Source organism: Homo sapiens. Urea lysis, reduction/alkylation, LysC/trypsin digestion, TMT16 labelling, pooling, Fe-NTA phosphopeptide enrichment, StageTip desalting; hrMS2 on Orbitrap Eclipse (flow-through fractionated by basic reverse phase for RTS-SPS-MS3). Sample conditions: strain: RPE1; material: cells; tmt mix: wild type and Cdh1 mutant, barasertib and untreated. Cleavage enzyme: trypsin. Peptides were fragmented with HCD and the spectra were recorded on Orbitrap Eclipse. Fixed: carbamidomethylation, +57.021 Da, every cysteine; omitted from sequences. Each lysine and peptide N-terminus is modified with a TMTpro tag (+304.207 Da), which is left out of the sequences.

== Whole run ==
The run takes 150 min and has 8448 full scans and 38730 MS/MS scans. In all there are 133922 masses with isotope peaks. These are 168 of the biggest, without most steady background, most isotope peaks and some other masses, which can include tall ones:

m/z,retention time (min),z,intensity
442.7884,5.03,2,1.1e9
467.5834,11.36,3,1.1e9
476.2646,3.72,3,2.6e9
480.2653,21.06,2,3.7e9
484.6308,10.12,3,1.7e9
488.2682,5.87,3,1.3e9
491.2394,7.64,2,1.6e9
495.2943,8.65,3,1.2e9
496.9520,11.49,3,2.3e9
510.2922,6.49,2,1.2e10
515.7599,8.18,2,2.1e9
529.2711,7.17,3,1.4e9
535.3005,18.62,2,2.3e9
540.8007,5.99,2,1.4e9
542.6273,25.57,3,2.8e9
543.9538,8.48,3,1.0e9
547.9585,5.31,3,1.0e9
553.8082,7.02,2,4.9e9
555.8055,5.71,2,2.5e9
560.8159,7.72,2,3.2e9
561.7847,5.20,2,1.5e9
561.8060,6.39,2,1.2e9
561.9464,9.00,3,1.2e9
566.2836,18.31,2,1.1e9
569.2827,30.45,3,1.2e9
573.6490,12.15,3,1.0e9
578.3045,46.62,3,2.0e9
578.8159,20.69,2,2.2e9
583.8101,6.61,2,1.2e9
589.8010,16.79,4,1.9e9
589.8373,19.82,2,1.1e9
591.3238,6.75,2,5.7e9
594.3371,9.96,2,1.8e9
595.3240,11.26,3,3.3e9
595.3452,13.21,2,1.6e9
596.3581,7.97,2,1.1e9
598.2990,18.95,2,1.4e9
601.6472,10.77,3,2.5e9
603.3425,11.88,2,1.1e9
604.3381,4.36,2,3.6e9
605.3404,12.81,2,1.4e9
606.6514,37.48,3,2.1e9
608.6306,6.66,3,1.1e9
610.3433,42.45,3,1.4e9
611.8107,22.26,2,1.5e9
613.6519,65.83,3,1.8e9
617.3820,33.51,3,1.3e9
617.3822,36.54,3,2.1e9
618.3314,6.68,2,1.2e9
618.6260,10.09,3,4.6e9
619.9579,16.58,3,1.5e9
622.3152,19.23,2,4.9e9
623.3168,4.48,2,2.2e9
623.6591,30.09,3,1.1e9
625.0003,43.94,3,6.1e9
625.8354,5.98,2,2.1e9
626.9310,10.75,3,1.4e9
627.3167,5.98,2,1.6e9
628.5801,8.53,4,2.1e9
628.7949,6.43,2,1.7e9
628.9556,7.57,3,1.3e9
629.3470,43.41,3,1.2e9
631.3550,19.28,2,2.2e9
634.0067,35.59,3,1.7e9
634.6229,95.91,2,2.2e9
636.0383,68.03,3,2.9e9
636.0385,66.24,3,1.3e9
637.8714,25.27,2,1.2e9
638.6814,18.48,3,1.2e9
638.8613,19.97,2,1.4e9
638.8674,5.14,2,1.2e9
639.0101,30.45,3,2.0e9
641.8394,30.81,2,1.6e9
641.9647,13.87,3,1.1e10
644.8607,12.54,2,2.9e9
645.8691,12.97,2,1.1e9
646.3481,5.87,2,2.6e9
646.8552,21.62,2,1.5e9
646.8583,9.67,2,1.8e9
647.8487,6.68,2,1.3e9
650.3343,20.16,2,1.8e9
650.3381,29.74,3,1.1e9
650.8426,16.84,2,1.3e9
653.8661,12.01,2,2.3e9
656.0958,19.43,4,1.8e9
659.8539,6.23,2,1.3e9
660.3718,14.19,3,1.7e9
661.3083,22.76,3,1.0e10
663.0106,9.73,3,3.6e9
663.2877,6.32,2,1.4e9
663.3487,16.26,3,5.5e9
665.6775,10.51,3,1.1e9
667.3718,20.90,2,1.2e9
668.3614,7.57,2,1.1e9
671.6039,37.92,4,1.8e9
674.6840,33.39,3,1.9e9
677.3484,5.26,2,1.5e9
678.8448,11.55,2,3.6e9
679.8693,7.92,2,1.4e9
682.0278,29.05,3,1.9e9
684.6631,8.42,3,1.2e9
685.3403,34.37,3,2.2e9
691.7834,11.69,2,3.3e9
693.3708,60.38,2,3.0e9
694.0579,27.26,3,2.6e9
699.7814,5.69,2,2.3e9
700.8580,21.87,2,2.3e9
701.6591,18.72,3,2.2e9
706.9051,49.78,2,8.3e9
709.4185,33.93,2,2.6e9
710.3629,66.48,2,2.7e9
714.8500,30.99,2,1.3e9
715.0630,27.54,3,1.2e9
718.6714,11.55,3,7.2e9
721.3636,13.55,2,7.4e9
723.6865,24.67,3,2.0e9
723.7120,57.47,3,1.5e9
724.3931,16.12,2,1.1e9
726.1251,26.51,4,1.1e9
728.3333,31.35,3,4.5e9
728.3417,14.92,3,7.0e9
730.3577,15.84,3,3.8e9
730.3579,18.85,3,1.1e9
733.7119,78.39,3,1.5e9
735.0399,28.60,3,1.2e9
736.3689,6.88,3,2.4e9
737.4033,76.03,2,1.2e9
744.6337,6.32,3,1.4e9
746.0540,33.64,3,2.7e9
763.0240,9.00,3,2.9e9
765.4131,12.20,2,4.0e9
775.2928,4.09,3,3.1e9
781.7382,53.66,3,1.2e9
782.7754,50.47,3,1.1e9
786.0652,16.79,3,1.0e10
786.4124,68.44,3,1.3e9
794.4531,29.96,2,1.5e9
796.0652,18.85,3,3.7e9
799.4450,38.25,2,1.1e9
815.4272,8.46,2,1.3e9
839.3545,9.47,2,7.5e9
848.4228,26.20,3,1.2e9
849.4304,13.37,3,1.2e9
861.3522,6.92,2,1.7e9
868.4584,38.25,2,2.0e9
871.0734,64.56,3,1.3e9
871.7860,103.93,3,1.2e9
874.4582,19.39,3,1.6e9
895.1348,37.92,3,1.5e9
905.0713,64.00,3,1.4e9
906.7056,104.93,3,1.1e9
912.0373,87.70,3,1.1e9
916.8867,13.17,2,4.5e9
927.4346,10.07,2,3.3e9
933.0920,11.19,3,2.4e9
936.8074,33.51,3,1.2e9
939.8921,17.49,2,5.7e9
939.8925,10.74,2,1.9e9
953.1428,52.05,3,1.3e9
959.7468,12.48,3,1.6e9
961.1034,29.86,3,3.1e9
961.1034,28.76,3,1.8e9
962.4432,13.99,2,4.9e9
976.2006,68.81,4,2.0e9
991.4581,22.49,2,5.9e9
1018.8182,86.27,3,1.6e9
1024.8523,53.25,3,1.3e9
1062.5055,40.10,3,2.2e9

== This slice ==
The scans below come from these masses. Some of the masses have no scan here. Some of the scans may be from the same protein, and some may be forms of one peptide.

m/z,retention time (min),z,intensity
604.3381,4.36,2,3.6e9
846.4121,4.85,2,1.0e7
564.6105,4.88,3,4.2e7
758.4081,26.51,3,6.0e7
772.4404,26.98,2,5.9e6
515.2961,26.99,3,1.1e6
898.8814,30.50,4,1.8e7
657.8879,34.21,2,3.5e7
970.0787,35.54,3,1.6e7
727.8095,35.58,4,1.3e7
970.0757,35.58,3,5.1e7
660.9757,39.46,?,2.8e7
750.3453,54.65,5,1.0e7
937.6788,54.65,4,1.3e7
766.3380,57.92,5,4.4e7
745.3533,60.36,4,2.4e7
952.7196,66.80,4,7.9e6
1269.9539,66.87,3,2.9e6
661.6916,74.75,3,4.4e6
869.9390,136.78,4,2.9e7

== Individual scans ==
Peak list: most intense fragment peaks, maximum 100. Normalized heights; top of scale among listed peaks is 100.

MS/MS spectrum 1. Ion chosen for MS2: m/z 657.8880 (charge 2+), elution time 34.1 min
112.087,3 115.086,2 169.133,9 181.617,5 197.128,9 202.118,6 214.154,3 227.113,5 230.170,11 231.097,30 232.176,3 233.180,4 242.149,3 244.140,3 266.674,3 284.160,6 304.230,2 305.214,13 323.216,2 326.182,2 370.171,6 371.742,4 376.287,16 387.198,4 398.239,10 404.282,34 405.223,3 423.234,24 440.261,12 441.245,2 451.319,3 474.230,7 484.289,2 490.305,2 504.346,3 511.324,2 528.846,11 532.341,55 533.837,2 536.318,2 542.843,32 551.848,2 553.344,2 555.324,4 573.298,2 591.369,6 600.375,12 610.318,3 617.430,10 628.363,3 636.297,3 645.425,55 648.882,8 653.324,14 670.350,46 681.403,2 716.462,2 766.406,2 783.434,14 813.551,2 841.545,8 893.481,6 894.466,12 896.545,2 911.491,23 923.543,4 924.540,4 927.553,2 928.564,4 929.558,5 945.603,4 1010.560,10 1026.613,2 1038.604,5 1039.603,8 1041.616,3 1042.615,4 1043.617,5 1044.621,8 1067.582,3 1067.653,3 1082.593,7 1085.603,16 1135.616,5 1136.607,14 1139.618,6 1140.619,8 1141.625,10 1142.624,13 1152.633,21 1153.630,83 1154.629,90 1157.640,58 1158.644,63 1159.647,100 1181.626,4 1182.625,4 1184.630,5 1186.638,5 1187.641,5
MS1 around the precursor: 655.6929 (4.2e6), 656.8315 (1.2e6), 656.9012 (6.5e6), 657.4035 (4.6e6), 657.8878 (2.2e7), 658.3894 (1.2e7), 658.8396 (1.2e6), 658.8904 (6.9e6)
Peaks accounted for: 112.09 -> imm. R-NH3 | 231.10 -> y2 | 284.16 -> int(PVS) | 305.21 -> cleaved tag | 370.17 -> y3-NH3 | 376.29 -> a1 | 387.20 -> y3 | 404.28 -> b1 | 440.26 -> int(PVSR) | 474.23 -> y4 | 504.35 -> a2 | 532.34 -> b2 | 533.84 -> b7-H2O^2 | 542.84 -> b7^2 | 573.30 -> y5 | 591.37 -> b8^2 | 617.43 -> a3 | 645.43 -> b3 | 648.88 -> p-H2O^2 | 653.32 -> y6-NH3 | 670.35 -> y6 | 766.41 -> y7-NH3 | 783.43 -> y7 | 813.55 -> a5 | 841.55 -> b5 | 893.48 -> y8-H2O | 894.47 -> y8-NH3 | 911.49 -> y8 | 1067.65 -> b7-NH3
Ranked matches:
1) VQIPVSRPD | 0.99

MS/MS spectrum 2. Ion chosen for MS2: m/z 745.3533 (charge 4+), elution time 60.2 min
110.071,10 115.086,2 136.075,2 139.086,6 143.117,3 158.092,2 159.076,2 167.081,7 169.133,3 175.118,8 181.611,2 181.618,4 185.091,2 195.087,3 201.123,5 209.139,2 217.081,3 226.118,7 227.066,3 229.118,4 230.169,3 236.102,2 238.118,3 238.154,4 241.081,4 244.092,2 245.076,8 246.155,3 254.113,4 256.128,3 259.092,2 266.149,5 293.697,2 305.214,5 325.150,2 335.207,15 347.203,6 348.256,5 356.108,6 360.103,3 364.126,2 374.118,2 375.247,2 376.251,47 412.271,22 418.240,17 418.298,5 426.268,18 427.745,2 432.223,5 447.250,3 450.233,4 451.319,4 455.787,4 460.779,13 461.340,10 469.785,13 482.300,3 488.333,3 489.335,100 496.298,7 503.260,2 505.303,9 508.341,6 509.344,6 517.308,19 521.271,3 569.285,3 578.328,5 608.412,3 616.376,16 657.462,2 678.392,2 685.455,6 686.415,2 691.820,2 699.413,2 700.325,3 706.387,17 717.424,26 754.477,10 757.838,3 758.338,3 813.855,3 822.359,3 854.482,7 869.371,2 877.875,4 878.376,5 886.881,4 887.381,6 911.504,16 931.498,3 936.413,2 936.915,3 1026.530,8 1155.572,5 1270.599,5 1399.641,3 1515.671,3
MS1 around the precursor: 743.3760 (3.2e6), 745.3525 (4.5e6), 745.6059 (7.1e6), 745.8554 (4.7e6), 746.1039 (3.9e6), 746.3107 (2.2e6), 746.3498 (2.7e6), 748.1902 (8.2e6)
Peaks accounted for: 110.07 -> imm. H | 158.09 -> y1-NH3 | 159.08 -> int(SA) | 167.08 -> int(PS-H2O) | 175.12 -> y1 | 185.09 -> int(PS) | 195.09 -> int(GH) | 201.12 -> int(TV) | 217.08 -> int(ED-CO) | 227.07 -> int(ED-H2O) | 229.12 -> int(VE) | 238.12 -> int(PSA-H2O) | 241.08 -> int(EE-H2O) | 245.08 -> int(ED) | 246.16 -> y2 | 256.13 -> int(PSA) | 259.09 -> int(EE) | 305.21 -> cleaved tag | 347.20 -> y3 | 348.26 -> a1 | 356.11 -> int(EED-H2O) | 360.10 -> int(DED) | 364.13 -> int(PVS[Phospho]) | 374.12 -> int(EED) | 376.25 -> b1 | 418.24 -> y4 | 427.75 -> y8^2 | 447.25 -> y9-H2O^2 | 461.34 -> a2 | 489.34 -> b2 | 517.31 -> y5 | 569.29 -> y11-H2O^2 | 616.38 -> y6 | 657.46 -> a4 | 685.46 -> b4 | 699.41 -> y7-H2O | 700.33 -> y13^2 | 717.42 -> y7 | 754.48 -> b5-H3PO4 | 757.84 -> y14^2 | 758.34 -> y14^2+i | 822.36 -> y15^2 | 854.48 -> y8 | 877.88 -> y16-H2O^2 | 878.38 -> y16-H2O^2+i | 886.88 -> y16^2 | 887.38 -> y16^2+i | 911.50 -> y9 | 931.50 -> b6-H2O | 936.41 -> y17^2 | 936.92 -> y17^2+i | 1026.53 -> y10 | 1155.57 -> y11 | 1270.60 -> y12 | 1399.64 -> y13
Ranked matches:
1) AIPVS[Phospho]PSAVEEDEDEDGHTVVATAR | 0.98

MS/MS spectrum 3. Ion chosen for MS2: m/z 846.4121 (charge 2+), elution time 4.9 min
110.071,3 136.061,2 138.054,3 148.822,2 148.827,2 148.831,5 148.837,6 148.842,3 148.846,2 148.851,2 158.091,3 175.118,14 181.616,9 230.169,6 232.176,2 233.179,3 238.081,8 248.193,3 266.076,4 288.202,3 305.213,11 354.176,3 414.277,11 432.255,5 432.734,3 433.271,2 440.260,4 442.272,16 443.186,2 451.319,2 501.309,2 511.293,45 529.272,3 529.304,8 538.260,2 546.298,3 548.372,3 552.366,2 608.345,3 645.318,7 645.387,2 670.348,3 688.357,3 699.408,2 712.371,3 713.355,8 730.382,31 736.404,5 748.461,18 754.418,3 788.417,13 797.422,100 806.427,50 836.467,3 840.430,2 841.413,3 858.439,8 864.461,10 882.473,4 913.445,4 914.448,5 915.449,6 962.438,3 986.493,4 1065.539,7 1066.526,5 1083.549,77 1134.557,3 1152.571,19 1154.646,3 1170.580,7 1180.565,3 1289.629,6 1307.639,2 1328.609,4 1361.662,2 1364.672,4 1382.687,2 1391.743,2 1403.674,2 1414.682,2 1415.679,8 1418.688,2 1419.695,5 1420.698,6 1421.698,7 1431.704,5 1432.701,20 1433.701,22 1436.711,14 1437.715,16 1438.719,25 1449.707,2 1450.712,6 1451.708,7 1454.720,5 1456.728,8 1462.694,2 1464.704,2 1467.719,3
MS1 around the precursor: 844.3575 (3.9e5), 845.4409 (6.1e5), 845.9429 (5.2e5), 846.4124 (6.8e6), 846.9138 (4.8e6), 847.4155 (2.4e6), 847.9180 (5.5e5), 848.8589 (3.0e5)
Peaks accounted for: 110.07 -> imm. H | 158.09 -> y1-NH3 | 175.12 -> y1 | 288.20 -> y2 | 305.21 -> cleaved tag | 354.18 -> int(PQQ) | 414.28 -> a1 | 432.26 -> y4 | 442.27 -> b1 | 443.19 -> int(PSNGS) | 511.29 -> b2-H3PO4 | 529.27 -> y5-NH3 | 538.26 -> int(PQQPS) | 546.30 -> y5 | 608.35 -> b3-H3PO4 | 712.37 -> y7-H2O | 713.36 -> y7-NH3 | 730.38 -> y7 | 736.40 -> b4-H3PO4 | 797.42 -> p-H3PO4^2 | 840.43 -> y8-H2O | 841.41 -> y8-NH3 | 858.44 -> y8 | 864.46 -> b5-H3PO4 | 962.44 -> b5 | 986.49 -> y9 | 1065.54 -> y10-H2O | 1066.53 -> y10-NH3 | 1083.55 -> y10 | 1152.57 -> y11-H3PO4
Ranked matches:
1) HS[Phospho]PQQPSNGSLR | 0.99

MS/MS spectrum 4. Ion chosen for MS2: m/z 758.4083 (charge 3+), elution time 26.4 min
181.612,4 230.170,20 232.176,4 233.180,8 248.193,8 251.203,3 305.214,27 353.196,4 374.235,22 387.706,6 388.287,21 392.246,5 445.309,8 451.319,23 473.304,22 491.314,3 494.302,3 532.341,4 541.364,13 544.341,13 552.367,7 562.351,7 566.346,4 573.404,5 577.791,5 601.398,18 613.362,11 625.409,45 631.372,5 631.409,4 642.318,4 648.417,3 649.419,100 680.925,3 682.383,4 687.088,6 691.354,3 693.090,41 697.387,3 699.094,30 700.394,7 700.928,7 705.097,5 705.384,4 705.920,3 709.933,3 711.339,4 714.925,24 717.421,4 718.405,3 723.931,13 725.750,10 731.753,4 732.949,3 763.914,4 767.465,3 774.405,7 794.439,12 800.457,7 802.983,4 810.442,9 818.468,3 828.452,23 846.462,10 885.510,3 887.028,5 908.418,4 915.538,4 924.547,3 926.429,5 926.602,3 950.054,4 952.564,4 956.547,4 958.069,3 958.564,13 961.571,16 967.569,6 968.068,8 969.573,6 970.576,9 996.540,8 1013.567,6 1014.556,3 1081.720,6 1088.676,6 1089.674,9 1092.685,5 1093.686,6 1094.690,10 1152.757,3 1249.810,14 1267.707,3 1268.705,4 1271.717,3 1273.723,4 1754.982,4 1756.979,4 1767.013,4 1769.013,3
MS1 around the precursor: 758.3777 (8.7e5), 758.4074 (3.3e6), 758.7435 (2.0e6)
Peaks accounted for: 305.21 -> cleaved tag | 451.32 -> y1 | 473.30 -> b2-H3PO4 | 541.36 -> y4^2 | 544.34 -> b3-H3PO4 | 552.37 -> y2 | 601.40 -> int(PAK) | 625.41 -> y6^2 | 631.37 -> b4-H3PO4 | 631.41 -> y3-H2O | 642.32 -> b3 | 649.42 -> y3 | 680.93 -> y7-NH3^2 | 711.34 -> b4-H2O | 725.75 -> p-H3PO4^3 | 763.91 -> b9-H3PO4^2 | 767.47 -> y9-H3PO4^2 | 802.98 -> y10-H3PO4^2 | 926.43 -> b6-H3PO4 | 1081.72 -> y4 | 1152.76 -> y5 | 1249.81 -> y6
Ranked matches:
1) S[Phospho]VASS[Phospho]QPAKPTK | 0.60
2) S[Phospho]VAS[Phospho]SQPAKPTK | 0.35
The fragments leave the site open.

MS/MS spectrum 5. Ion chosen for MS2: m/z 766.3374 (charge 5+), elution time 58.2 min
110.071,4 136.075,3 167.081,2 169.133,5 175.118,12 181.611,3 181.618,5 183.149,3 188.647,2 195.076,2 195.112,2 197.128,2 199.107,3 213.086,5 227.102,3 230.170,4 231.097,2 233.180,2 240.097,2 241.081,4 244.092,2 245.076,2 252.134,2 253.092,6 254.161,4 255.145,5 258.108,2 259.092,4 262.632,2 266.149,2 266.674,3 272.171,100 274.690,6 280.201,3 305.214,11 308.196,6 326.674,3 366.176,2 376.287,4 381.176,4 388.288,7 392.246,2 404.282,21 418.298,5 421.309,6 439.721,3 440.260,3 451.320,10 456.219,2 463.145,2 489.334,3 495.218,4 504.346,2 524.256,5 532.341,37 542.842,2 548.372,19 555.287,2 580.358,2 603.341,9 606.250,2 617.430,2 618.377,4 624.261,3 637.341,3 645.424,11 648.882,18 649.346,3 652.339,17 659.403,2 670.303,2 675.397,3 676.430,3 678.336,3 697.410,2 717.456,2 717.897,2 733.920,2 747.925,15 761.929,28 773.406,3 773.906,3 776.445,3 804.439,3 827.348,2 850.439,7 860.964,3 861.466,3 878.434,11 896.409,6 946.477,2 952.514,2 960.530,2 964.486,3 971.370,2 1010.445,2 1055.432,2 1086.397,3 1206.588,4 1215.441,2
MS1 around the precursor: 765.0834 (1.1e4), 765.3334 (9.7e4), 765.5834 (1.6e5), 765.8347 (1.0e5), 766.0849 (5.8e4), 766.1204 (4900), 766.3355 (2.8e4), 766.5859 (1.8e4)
Peaks accounted for: 110.07 -> imm. H | 136.08 -> imm. Y | 169.13 -> int(PV-CO) | 175.12 -> y1 | 197.13 -> int(PV) | 199.11 -> int(PE-CO) | 213.09 -> int(PD) | 227.10 -> int(PE) | 231.10 -> int(EE-CO) | 241.08 -> int(EE-H2O) | 244.09 -> int(NE) | 245.08 -> int(ED) | 253.09 -> int(HD) | 254.16 -> y2-H2O | 255.15 -> y2-NH3 | 259.09 -> int(EE) | 262.63 -> y4^2 | 272.17 -> y2 | 305.21 -> cleaved tag | 366.18 -> int(IHD) | 376.29 -> a1 | 404.28 -> b1 | 440.26 -> int(PVSR) | 456.22 -> int(SRPD) | 495.22 -> int(EIHD) | 504.35 -> a2 | 524.26 -> y4 | 532.34 -> b2 | 542.84 -> b7^2 | 617.43 -> a3 | 637.34 -> y5 | 645.42 -> b3 | 648.88 -> b9^2 | 652.34 -> int(PVSRPD) | 697.41 -> b10^2 | 761.93 -> b11^2 | 952.51 -> b15-NH3^2 | 1010.45 -> y8
Ranked matches:
1) VQIPVSRPDPEPVSDNEEDS[Phospho]Y[Phospho]DEEIHDPR | 0.35
2) VQIPVSRPDPEPVS[Phospho]DNEEDSY[Phospho]DEEIHDPR | 0.30
3) VQIPVSRPDPEPVS[Phospho]DNEEDS[Phospho]YDEEIHDPR | 0.25
The fragments leave the site open.

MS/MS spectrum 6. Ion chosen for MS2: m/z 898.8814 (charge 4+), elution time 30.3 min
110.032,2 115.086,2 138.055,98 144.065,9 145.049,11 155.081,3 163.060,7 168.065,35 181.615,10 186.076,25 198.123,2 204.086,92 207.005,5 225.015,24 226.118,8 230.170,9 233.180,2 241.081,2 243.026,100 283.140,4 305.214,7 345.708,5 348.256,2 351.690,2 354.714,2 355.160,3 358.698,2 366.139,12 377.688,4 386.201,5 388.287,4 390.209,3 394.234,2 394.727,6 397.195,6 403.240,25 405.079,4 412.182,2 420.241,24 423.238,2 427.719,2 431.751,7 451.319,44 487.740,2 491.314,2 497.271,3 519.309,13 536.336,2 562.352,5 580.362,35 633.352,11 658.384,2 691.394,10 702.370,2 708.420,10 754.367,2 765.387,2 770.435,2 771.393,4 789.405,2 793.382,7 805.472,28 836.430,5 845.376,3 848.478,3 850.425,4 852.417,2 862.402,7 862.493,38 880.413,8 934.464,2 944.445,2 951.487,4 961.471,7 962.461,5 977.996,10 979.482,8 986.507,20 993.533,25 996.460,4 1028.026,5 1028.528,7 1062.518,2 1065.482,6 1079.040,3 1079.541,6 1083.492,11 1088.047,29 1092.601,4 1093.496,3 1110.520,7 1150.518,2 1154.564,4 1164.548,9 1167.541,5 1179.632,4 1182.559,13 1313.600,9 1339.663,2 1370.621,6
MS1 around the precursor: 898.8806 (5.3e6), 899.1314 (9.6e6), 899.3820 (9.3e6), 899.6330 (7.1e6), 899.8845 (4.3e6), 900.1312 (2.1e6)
Peaks accounted for: -
Ranked matches: unidentified

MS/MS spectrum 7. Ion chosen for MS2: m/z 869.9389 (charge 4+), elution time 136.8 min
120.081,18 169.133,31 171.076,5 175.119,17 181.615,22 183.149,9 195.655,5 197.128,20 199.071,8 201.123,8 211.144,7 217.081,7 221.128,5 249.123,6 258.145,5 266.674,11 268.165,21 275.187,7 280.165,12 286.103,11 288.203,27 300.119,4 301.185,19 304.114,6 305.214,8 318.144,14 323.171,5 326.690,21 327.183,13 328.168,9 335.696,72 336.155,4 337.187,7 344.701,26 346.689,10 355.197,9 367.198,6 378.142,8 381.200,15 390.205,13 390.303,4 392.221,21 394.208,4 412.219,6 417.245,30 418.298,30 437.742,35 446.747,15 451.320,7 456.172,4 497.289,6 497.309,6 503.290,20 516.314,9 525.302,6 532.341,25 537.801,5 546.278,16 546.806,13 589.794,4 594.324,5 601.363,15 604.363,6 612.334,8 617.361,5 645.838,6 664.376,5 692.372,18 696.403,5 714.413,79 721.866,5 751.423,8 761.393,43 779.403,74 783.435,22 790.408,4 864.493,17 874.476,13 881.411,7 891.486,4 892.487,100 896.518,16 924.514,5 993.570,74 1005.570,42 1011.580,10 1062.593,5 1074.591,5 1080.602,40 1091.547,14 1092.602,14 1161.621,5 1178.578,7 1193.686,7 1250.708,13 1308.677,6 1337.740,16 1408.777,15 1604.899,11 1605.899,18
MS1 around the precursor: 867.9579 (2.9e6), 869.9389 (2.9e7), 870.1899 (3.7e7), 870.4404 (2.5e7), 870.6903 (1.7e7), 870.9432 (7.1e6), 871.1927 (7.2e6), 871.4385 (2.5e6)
Peaks accounted for: 120.08 -> imm. F | 169.13 -> int(PV-CO) | 175.12 -> y1 | 183.15 -> int(PL-CO) | 197.13 -> int(PV) | 199.07 -> int(SE-H2O) | 201.12 -> int(SL) | 211.14 -> int(PL) | 217.08 -> int(SE) | 221.13 -> int(TF-CO) | 249.12 -> int(TF) | 258.15 -> int(VAS) | 268.17 -> int(PVA) | 286.10 -> int(SSE-H2O) | 288.20 -> y2 | 304.11 -> int(SSE) | 305.21 -> cleaved tag | 318.14 -> int(STF-H2O) | 328.17 -> int(MPV) | 336.16 -> int(STF) | 355.20 -> int(PVAS) | 378.14 -> int(PLS[Phospho]) | 390.30 -> a1 | 392.22 -> y7-H3PO4^2 | 412.22 -> int(PVASG) | 417.25 -> y3 | 418.30 -> b1 | 497.29 -> y9-H3PO4^2 | 516.31 -> y4 | 525.30 -> int(PVASGL) | 532.34 -> b2 | 546.28 -> y9^2 | 589.79 -> y10^2 | 617.36 -> y5 | 664.38 -> a3 | 692.37 -> b3 | 696.40 -> y6-H2O | 714.41 -> y6 | 761.39 -> b4-H2O | 779.40 -> b4 | 783.44 -> y7-H3PO4 | 864.49 -> a5 | 874.48 -> b5-H2O | 881.41 -> y7 | 892.49 -> b5 | 896.52 -> y8-H3PO4 | 993.57 -> y9-H3PO4 | 1005.57 -> b6 | 1074.59 -> b7-H2O | 1080.60 -> y10-H3PO4 | 1091.55 -> y9 | 1092.60 -> b7 | 1161.62 -> b8-H2O | 1178.58 -> y10 | 1193.69 -> y11-H3PO4 | 1250.71 -> y12-H3PO4 | 1308.68 -> b9 | 1337.74 -> y13-H3PO4 | 1408.78 -> y14-H3PO4 | 1604.90 -> y16-H3PO4 | 1605.90 -> y16-H3PO4+i
Ranked matches:
1) LNCSLLSSESTFMPVASGLSPLS[Phospho]PTVELR | 0.99

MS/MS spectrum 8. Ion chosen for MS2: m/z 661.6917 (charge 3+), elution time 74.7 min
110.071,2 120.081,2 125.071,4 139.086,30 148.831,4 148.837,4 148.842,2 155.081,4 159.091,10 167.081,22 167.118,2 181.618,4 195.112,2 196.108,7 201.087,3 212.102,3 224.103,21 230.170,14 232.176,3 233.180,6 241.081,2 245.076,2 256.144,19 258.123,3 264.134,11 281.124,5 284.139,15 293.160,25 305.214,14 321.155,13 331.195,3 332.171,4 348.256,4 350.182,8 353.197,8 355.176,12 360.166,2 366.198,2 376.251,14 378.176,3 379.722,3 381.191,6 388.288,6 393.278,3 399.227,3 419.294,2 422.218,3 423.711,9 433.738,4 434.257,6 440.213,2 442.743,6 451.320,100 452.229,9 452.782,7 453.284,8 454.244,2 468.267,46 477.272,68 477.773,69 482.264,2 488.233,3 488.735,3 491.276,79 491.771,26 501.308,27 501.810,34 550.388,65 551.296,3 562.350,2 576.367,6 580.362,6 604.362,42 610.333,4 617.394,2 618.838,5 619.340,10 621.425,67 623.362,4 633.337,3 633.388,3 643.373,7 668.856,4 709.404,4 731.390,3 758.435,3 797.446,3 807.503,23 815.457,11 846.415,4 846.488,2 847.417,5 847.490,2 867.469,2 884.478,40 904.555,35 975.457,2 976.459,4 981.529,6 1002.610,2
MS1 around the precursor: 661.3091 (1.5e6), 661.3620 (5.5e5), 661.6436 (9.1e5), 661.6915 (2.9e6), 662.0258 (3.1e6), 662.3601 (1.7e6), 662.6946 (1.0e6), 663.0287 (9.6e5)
Peaks accounted for: 155.08 -> int(GP) | 159.09 -> imm. W | 167.12 -> int(PP-CO) | 195.11 -> int(PP) | 212.10 -> int(GPG) | 256.14 -> int(PW-CO) | 258.12 -> int(WA) | 284.14 -> int(PW) | 305.21 -> cleaved tag | 348.26 -> a1 | 355.18 -> int(PWA) | 376.25 -> b1 | 381.19 -> int(PPW) | 451.32 -> y1 | 452.23 -> int(PPWA) | 452.78 -> y5^2 | 453.28 -> y5^2+i | 454.24 -> int(PWAV) | 491.28 -> b2 | 501.31 -> y6^2 | 550.39 -> y2 | 551.30 -> int(PPWAV) | 576.37 -> a3 | 604.36 -> b3 | 621.43 -> y3 | 643.37 -> b4-H2O | 758.44 -> b5 | 797.45 -> b6-H2O | 807.50 -> y4 | 815.46 -> b6 | 884.48 -> b7-H3PO4 | 904.56 -> y5 | 981.53 -> b8-H3PO4
Ranked matches:
1) ADLGPGS[Phospho]PPWAVK | 0.99

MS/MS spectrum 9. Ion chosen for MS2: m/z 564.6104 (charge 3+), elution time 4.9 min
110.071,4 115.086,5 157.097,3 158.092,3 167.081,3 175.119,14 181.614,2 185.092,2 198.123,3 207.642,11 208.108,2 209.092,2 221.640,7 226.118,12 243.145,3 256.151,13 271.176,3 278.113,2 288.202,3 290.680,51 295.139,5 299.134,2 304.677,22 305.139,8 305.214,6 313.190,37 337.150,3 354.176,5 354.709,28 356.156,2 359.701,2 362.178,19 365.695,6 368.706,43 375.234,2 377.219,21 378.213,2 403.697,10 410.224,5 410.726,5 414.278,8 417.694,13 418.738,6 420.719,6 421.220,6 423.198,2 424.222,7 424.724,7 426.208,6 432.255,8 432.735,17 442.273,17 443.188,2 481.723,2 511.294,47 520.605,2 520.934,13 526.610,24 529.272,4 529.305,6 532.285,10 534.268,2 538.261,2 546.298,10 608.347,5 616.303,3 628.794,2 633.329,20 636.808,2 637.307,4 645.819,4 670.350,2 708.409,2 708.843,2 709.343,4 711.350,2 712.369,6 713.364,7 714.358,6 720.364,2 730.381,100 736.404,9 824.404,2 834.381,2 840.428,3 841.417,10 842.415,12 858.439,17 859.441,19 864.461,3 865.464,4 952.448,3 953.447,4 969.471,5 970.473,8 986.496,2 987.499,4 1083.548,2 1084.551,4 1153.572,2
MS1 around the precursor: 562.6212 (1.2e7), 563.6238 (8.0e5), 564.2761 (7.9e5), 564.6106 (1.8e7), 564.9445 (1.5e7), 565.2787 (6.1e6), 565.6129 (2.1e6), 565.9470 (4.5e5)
Same neutral mass as scan 3, in a different charge state and at about the same time. Recurring here: that scan's y1, y2, y4, y5, y7, y8, y9 and y10.
Peaks accounted for: 110.07 -> imm. H | 157.10 -> int(PS-CO) | 158.09 -> y1-NH3 | 167.08 -> int(PS-H2O) | 175.12 -> y1 | 185.09 -> int(PS) | 198.12 -> int(PQ-CO) | 221.64 -> b1^2 | 226.12 -> int(PQ) | 256.15 -> b2-H3PO4^2 | 271.18 -> y2-NH3 | 288.20 -> y2 | 299.13 -> int(PSN) | 304.68 -> b3-H3PO4^2 | 305.14 -> b2^2 | 305.21 -> cleaved tag | 354.18 -> int(PQQ) | 356.16 -> int(PSNG) | 365.70 -> y7^2 | 368.71 -> b4-H3PO4^2 | 375.23 -> y3 | 414.28 -> a1 | 417.69 -> b4^2 | 420.72 -> y8-H2O^2 | 421.22 -> y8-H2O^2+i | 432.26 -> y4 | 432.74 -> b5-H3PO4^2 | 442.27 -> b1 | 443.19 -> int(PSNGS) | 481.72 -> b5^2 | 511.29 -> b2-H3PO4 | 529.27 -> y5-NH3 | 538.26 -> int(PQQPS) | 546.30 -> y5 | 608.35 -> b3-H3PO4 | 616.30 -> y6-NH3 | 633.33 -> y6 | 712.37 -> y7-H2O | 730.38 -> y7 | 736.40 -> b4-H3PO4 | 834.38 -> b4 | 840.43 -> y8-H2O | 841.42 -> y8-NH3 | 858.44 -> y8 | 864.46 -> b5-H3PO4 | 969.47 -> y9-NH3 | 986.50 -> y9 | 1083.55 -> y10
Ranked matches:
1) HS[Phospho]PQQPSNGSLR | 0.99

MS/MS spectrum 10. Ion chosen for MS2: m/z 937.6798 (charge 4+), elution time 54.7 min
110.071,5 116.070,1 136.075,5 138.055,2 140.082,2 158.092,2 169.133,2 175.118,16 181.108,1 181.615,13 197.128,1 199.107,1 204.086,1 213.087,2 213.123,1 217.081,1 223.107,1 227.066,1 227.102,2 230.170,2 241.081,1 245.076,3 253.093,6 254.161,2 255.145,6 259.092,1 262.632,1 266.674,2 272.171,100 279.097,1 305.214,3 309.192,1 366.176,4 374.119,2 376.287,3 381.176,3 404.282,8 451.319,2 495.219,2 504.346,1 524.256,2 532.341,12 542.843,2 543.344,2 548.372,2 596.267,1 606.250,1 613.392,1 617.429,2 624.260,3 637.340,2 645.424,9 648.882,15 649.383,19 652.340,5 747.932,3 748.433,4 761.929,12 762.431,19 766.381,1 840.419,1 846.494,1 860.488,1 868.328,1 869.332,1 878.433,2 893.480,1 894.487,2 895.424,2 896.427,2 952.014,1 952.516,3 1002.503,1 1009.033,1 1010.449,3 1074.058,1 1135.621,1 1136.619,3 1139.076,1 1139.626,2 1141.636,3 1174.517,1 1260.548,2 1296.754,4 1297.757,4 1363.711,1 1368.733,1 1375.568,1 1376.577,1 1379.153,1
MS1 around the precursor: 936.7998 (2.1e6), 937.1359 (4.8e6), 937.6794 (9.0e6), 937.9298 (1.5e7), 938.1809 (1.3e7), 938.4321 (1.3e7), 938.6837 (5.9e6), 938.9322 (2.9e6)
Relative to scan 1, this peptide measures about 2432.93 Da heavier. The peaks in common include that scan's b1, b2, b3 and b7^2.
Peaks accounted for: 110.07 -> imm. H | 136.08 -> imm. Y | 158.09 -> y1-NH3 | 169.13 -> int(PV-CO) | 175.12 -> y1 | 197.13 -> int(PV) | 199.11 -> int(PE-CO) | 213.09 -> int(PD) | 217.08 -> int(ED-CO) | 227.07 -> int(ED-H2O) | 227.10 -> int(PE) | 241.08 -> int(EE-H2O) | 245.08 -> int(ED) | 253.09 -> int(HD) | 254.16 -> y2-H2O | 255.15 -> y2-NH3 | 259.09 -> int(EE) | 262.63 -> y4^2 | 272.17 -> y2 | 279.10 -> int(YD) | 305.21 -> cleaved tag | 366.18 -> int(IHD) | 374.12 -> int(EED) | 376.29 -> a1 | 404.28 -> b1 | 495.22 -> int(EIHD) | 504.35 -> a2 | 524.26 -> y4 | 532.34 -> b2 | 542.84 -> b7^2 | 617.43 -> a3 | 637.34 -> y5 | 645.42 -> b3 | 648.88 -> b9^2 | 649.38 -> b9^2+i | 652.34 -> int(PVSRPD) | 761.93 -> b11^2 | 762.43 -> b11^2+i | 766.38 -> y6 | 895.42 -> y7 | 896.43 -> y7+i | 952.01 -> b15-H3PO4^2 | 952.52 -> b15-H3PO4^2+i | 1009.03 -> b16-H3PO4^2 | 1010.45 -> y8 | 1260.55 -> y10 | 1296.75 -> b9 | 1297.76 -> b9+i | 1375.57 -> y11 | 1376.58 -> y11+i
Ranked matches:
1) VQIPVSRPDPEPVS[Phospho]DNEEDSYDEEIHDPR | 0.99

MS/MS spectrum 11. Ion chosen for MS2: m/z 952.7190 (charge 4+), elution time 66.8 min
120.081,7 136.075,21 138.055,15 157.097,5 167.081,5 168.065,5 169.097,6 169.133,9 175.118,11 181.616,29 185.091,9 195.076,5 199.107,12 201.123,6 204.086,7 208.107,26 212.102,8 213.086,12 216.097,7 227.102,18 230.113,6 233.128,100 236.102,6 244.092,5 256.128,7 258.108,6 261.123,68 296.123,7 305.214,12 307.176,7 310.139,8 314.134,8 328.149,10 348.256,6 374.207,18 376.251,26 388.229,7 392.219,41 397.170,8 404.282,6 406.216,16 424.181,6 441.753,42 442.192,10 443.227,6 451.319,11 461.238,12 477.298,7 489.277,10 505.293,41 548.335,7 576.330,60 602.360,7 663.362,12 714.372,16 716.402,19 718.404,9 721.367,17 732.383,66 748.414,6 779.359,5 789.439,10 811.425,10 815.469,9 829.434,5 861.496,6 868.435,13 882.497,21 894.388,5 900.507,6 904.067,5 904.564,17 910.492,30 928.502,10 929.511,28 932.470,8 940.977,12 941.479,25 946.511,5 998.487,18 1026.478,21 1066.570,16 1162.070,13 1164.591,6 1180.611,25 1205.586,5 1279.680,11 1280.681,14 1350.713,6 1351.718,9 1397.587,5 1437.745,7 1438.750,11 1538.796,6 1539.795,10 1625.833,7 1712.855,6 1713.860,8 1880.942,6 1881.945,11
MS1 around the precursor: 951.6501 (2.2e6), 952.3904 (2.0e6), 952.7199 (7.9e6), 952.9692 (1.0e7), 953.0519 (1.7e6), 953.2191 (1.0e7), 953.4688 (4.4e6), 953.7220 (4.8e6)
Peaks accounted for: 136.08 -> imm. Y | 175.12 -> y1 | 256.13 -> int(PAS) | 296.12 -> int(SPE-H2O) | 305.21 -> cleaved tag | 310.14 -> int(PET-H2O) | 314.13 -> int(SPE) | 328.15 -> int(PET) | 348.26 -> a1 | 374.21 -> int(PYL) | 376.25 -> b1 | 388.23 -> y3 | 442.19 -> int(PETN) | 461.24 -> int(PYLS) | 477.30 -> a2 | 489.28 -> y4 | 505.29 -> b2 | 548.34 -> a3 | 576.33 -> b3 | 602.36 -> y5 | 663.36 -> b4 | 716.40 -> y6 | 732.38 -> b5-H3PO4 | 815.47 -> y7 | 829.43 -> b6-H3PO4 | 928.50 -> b7-H3PO4 | 929.51 -> y8 | 932.47 -> y18-NH3^2 | 940.98 -> y18^2 | 941.48 -> y18^2+i | 998.49 -> a7 | 1026.48 -> b7 | 1066.57 -> y9 | 1180.61 -> y10 | 1279.68 -> y11 | 1280.68 -> y11+i | 1350.71 -> y12 | 1351.72 -> y12+i | 1437.75 -> y13 | 1438.75 -> y13+i | 1538.80 -> y14 | 1539.80 -> y14+i | 1625.83 -> y15 | 1712.86 -> y16 | 1713.86 -> y16+i | 1880.94 -> y18 | 1881.95 -> y18+i
Ranked matches:
1) AEASS[Phospho]PVPYLSPETNPASSTSAVNHNVNLTNVR | 0.95

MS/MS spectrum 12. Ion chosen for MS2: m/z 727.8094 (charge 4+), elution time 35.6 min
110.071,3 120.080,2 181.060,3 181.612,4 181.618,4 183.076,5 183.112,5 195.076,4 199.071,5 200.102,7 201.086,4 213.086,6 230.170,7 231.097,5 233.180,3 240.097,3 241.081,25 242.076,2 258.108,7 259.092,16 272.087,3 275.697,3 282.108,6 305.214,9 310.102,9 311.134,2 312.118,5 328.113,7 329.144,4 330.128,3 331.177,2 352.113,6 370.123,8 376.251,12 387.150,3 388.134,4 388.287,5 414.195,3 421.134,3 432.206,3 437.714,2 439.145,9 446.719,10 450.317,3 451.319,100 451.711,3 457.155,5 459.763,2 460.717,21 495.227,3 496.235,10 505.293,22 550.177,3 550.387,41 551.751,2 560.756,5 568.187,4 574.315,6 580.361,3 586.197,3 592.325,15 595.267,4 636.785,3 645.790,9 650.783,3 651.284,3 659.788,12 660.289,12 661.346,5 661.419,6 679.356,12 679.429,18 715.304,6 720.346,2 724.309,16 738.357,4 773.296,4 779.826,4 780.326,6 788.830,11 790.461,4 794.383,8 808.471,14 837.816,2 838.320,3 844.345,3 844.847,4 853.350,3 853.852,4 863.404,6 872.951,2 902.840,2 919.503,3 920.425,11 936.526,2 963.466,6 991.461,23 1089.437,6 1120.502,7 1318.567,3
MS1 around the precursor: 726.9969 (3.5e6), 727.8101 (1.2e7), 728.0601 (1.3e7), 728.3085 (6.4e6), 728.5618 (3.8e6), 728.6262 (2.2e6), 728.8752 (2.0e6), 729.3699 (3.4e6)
Peaks accounted for: 183.08 -> int(AE-H2O) | 200.10 -> int(AQ) | 201.09 -> int(AE) | 231.10 -> int(EE-CO) | 240.10 -> int(QE-H2O) | 241.08 -> int(EE-H2O) | 258.11 -> int(QE) | 259.09 -> int(EE) | 275.70 -> y2^2 | 305.21 -> cleaved tag | 311.13 -> int(EAQ-H2O) | 312.12 -> int(EEA-H2O) | 329.14 -> int(EAQ) | 330.13 -> int(EEA) | 370.12 -> int(EEE-H2O) | 376.25 -> b1 | 387.15 -> int(QEE) | 388.13 -> int(EEE) | 451.32 -> y1 | 459.76 -> y5-H2O^2 | 505.29 -> b2 | 550.39 -> y2 | 574.32 -> b3-H2O | 592.33 -> b3 | 661.35 -> b4-H2O | 661.42 -> y3-H2O | 679.36 -> b4 | 679.43 -> y3 | 790.46 -> y4-H2O | 794.38 -> b5 | 808.47 -> y4 | 863.40 -> b6-H3PO4 | 919.50 -> y5-NH3 | 920.43 -> b7-H3PO4 | 936.53 -> y5 | 991.46 -> b8-H3PO4 | 1089.44 -> b8 | 1120.50 -> b9-H3PO4
Ranked matches:
1) AESSDS[Phospho]GAES[Phospho]EEEEAQEEVK | 0.98

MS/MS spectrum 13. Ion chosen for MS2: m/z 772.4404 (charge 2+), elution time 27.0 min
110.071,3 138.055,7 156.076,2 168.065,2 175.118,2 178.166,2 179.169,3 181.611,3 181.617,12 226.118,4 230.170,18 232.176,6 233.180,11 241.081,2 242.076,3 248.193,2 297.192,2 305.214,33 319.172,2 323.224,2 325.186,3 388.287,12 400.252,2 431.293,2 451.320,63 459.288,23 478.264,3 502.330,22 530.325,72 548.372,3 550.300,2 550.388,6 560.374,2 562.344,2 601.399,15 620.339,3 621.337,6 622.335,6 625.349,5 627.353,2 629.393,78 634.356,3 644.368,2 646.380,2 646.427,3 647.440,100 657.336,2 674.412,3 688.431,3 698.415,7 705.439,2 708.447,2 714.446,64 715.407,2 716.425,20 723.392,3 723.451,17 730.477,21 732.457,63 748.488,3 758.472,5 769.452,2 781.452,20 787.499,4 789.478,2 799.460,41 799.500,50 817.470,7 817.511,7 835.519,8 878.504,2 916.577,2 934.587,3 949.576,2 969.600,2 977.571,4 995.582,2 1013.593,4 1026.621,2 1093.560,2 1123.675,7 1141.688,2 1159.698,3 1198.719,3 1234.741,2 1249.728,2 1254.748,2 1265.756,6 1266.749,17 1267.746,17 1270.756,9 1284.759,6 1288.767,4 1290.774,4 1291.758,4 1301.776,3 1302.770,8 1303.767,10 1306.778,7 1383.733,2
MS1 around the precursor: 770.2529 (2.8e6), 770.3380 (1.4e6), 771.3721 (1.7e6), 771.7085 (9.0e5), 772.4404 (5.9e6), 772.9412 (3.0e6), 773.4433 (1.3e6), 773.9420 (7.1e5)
Peaks accounted for: 305.21 -> cleaved tag | 431.29 -> a2 | 451.32 -> y1 | 459.29 -> b2 | 502.33 -> a3 | 530.33 -> b3 | 550.39 -> y2 | 601.40 -> a4 | 629.39 -> b4 | 647.44 -> y3 | 688.43 -> a5 | 698.42 -> b5-H2O | 716.43 -> b5 | 723.45 -> p-H3PO4^2 | 730.48 -> y4-H3PO4 | 799.46 -> b6-H3PO4 | 817.51 -> y5-H3PO4 | 916.58 -> y6-H3PO4 | 995.58 -> b8-H3PO4 | 1093.56 -> b8
Ranked matches:
1) PGAVST[Phospho]PVK | 0.98

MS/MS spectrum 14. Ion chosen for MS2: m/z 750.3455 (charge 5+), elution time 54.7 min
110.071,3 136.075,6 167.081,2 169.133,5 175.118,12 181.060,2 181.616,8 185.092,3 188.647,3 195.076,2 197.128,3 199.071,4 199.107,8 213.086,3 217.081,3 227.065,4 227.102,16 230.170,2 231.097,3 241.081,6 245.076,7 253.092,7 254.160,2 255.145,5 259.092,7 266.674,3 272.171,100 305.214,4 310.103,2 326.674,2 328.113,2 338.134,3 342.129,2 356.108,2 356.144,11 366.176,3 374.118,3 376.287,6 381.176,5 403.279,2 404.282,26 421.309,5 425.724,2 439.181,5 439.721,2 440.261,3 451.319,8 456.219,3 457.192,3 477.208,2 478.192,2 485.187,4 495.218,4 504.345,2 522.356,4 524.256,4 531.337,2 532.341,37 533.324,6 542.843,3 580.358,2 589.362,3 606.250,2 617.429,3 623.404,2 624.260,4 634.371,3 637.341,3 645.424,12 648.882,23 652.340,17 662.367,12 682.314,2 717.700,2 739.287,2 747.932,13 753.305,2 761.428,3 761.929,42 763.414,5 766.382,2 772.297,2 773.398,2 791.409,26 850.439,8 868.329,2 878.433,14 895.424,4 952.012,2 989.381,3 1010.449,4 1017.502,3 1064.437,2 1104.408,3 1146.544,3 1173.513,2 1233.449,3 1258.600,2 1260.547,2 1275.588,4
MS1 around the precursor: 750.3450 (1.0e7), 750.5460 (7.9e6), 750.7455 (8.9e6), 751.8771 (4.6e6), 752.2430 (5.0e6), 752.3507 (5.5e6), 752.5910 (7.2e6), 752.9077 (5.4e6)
The same neutral mass as scan 10, at another charge and at about the same time. The peaks in common include that scan's y1, y2, y4, y5, y6, y7, y8 and y10.
Peaks accounted for: 110.07 -> imm. H | 136.08 -> imm. Y | 169.13 -> int(PV-CO) | 175.12 -> y1 | 185.09 -> int(PD-CO) | 197.13 -> int(PV) | 199.11 -> int(PE-CO) | 213.09 -> int(PD) | 217.08 -> int(ED-CO) | 227.07 -> int(ED-H2O) | 227.10 -> int(PE) | 231.10 -> int(EE-CO) | 241.08 -> int(EE-H2O) | 245.08 -> int(ED) | 253.09 -> int(HD) | 254.16 -> y2-H2O | 255.15 -> y2-NH3 | 259.09 -> int(EE) | 272.17 -> y2 | 305.21 -> cleaved tag | 342.13 -> int(DPE) | 356.11 -> int(EED-H2O) | 366.18 -> int(IHD) | 374.12 -> int(EED) | 376.29 -> a1 | 404.28 -> b1 | 439.18 -> int(PDPE) | 440.26 -> int(PVSR) | 456.22 -> int(SRPD) | 495.22 -> int(EIHD) | 504.35 -> a2 | 524.26 -> y4 | 532.34 -> b2 | 542.84 -> b7^2 | 617.43 -> a3 | 637.34 -> y5 | 645.42 -> b3 | 648.88 -> b9^2 | 652.34 -> int(PVSRPD) | 761.93 -> b11^2 | 766.38 -> y6 | 895.42 -> y7 | 952.01 -> b15-H3PO4^2 | 1010.45 -> y8 | 1064.44 -> y18-H3PO4^2 | 1173.51 -> y9 | 1260.55 -> y10
Ranked matches:
1) VQIPVSRPDPEPVS[Phospho]DNEEDSYDEEIHDPR | 0.98

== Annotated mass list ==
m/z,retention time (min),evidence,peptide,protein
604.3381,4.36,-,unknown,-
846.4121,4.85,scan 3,HS[Phospho]PQQPSNGSLR,TJP1
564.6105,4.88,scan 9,HS[Phospho]PQQPSNGSLR,TJP1
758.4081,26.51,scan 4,S[Phospho]VASS[Phospho]QPAKPTK (site uncertain),TJP1
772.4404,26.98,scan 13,PGAVST[Phospho]PVK,TJP1
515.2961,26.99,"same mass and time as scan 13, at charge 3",PGAVST[Phospho]PVK,TJP1
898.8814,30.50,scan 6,unknown,-
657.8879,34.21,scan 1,VQIPVSRPD,TJP1
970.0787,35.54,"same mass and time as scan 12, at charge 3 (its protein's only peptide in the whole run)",AESSDS[Phospho]GAES[Phospho]EEEEAQEEVK,ACBD5 (rests on one peptide)
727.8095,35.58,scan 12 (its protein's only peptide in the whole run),AESSDS[Phospho]GAES[Phospho]EEEEAQEEVK,ACBD5 (rests on one peptide)
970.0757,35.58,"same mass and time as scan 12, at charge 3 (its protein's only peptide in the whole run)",AESSDS[Phospho]GAES[Phospho]EEEEAQEEVK,ACBD5 (rests on one peptide)
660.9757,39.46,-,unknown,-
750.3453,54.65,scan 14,VQIPVSRPDPEPVS[Phospho]DNEEDSYDEEIHDPR,TJP1
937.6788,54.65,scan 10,VQIPVSRPDPEPVS[Phospho]DNEEDSYDEEIHDPR,TJP1
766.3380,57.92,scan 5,VQIPVSRPDPEPVSDNEEDS[Phospho]Y[Phospho]DEEIHDPR (site uncertain),TJP1
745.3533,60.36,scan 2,AIPVS[Phospho]PSAVEEDEDEDGHTVVATAR,TJP1
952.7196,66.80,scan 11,AEASS[Phospho]PVPYLSPETNPASSTSAVNHNVNLTNVR,TJP1
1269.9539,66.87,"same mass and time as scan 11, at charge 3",AEASS[Phospho]PVPYLSPETNPASSTSAVNHNVNLTNVR,TJP1
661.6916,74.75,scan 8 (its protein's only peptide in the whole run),ADLGPGS[Phospho]PPWAVK,KRBA1 (rests on one peptide)
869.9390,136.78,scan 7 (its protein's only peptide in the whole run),LNCSLLSSESTFMPVASGLSPLS[Phospho]PTVELR,CEP97 (rests on one peptide)

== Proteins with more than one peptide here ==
- Scans 1, 2, 3, 4, 5, 9, 10, 11, 13 and 14: 7 peptides of Tight junction protein 1 (TJP1, Q07157). These scans cover residues 112-140, 175-186, 328-339, 349-357, 923-955 and 1613-1637 of its 1748 residues.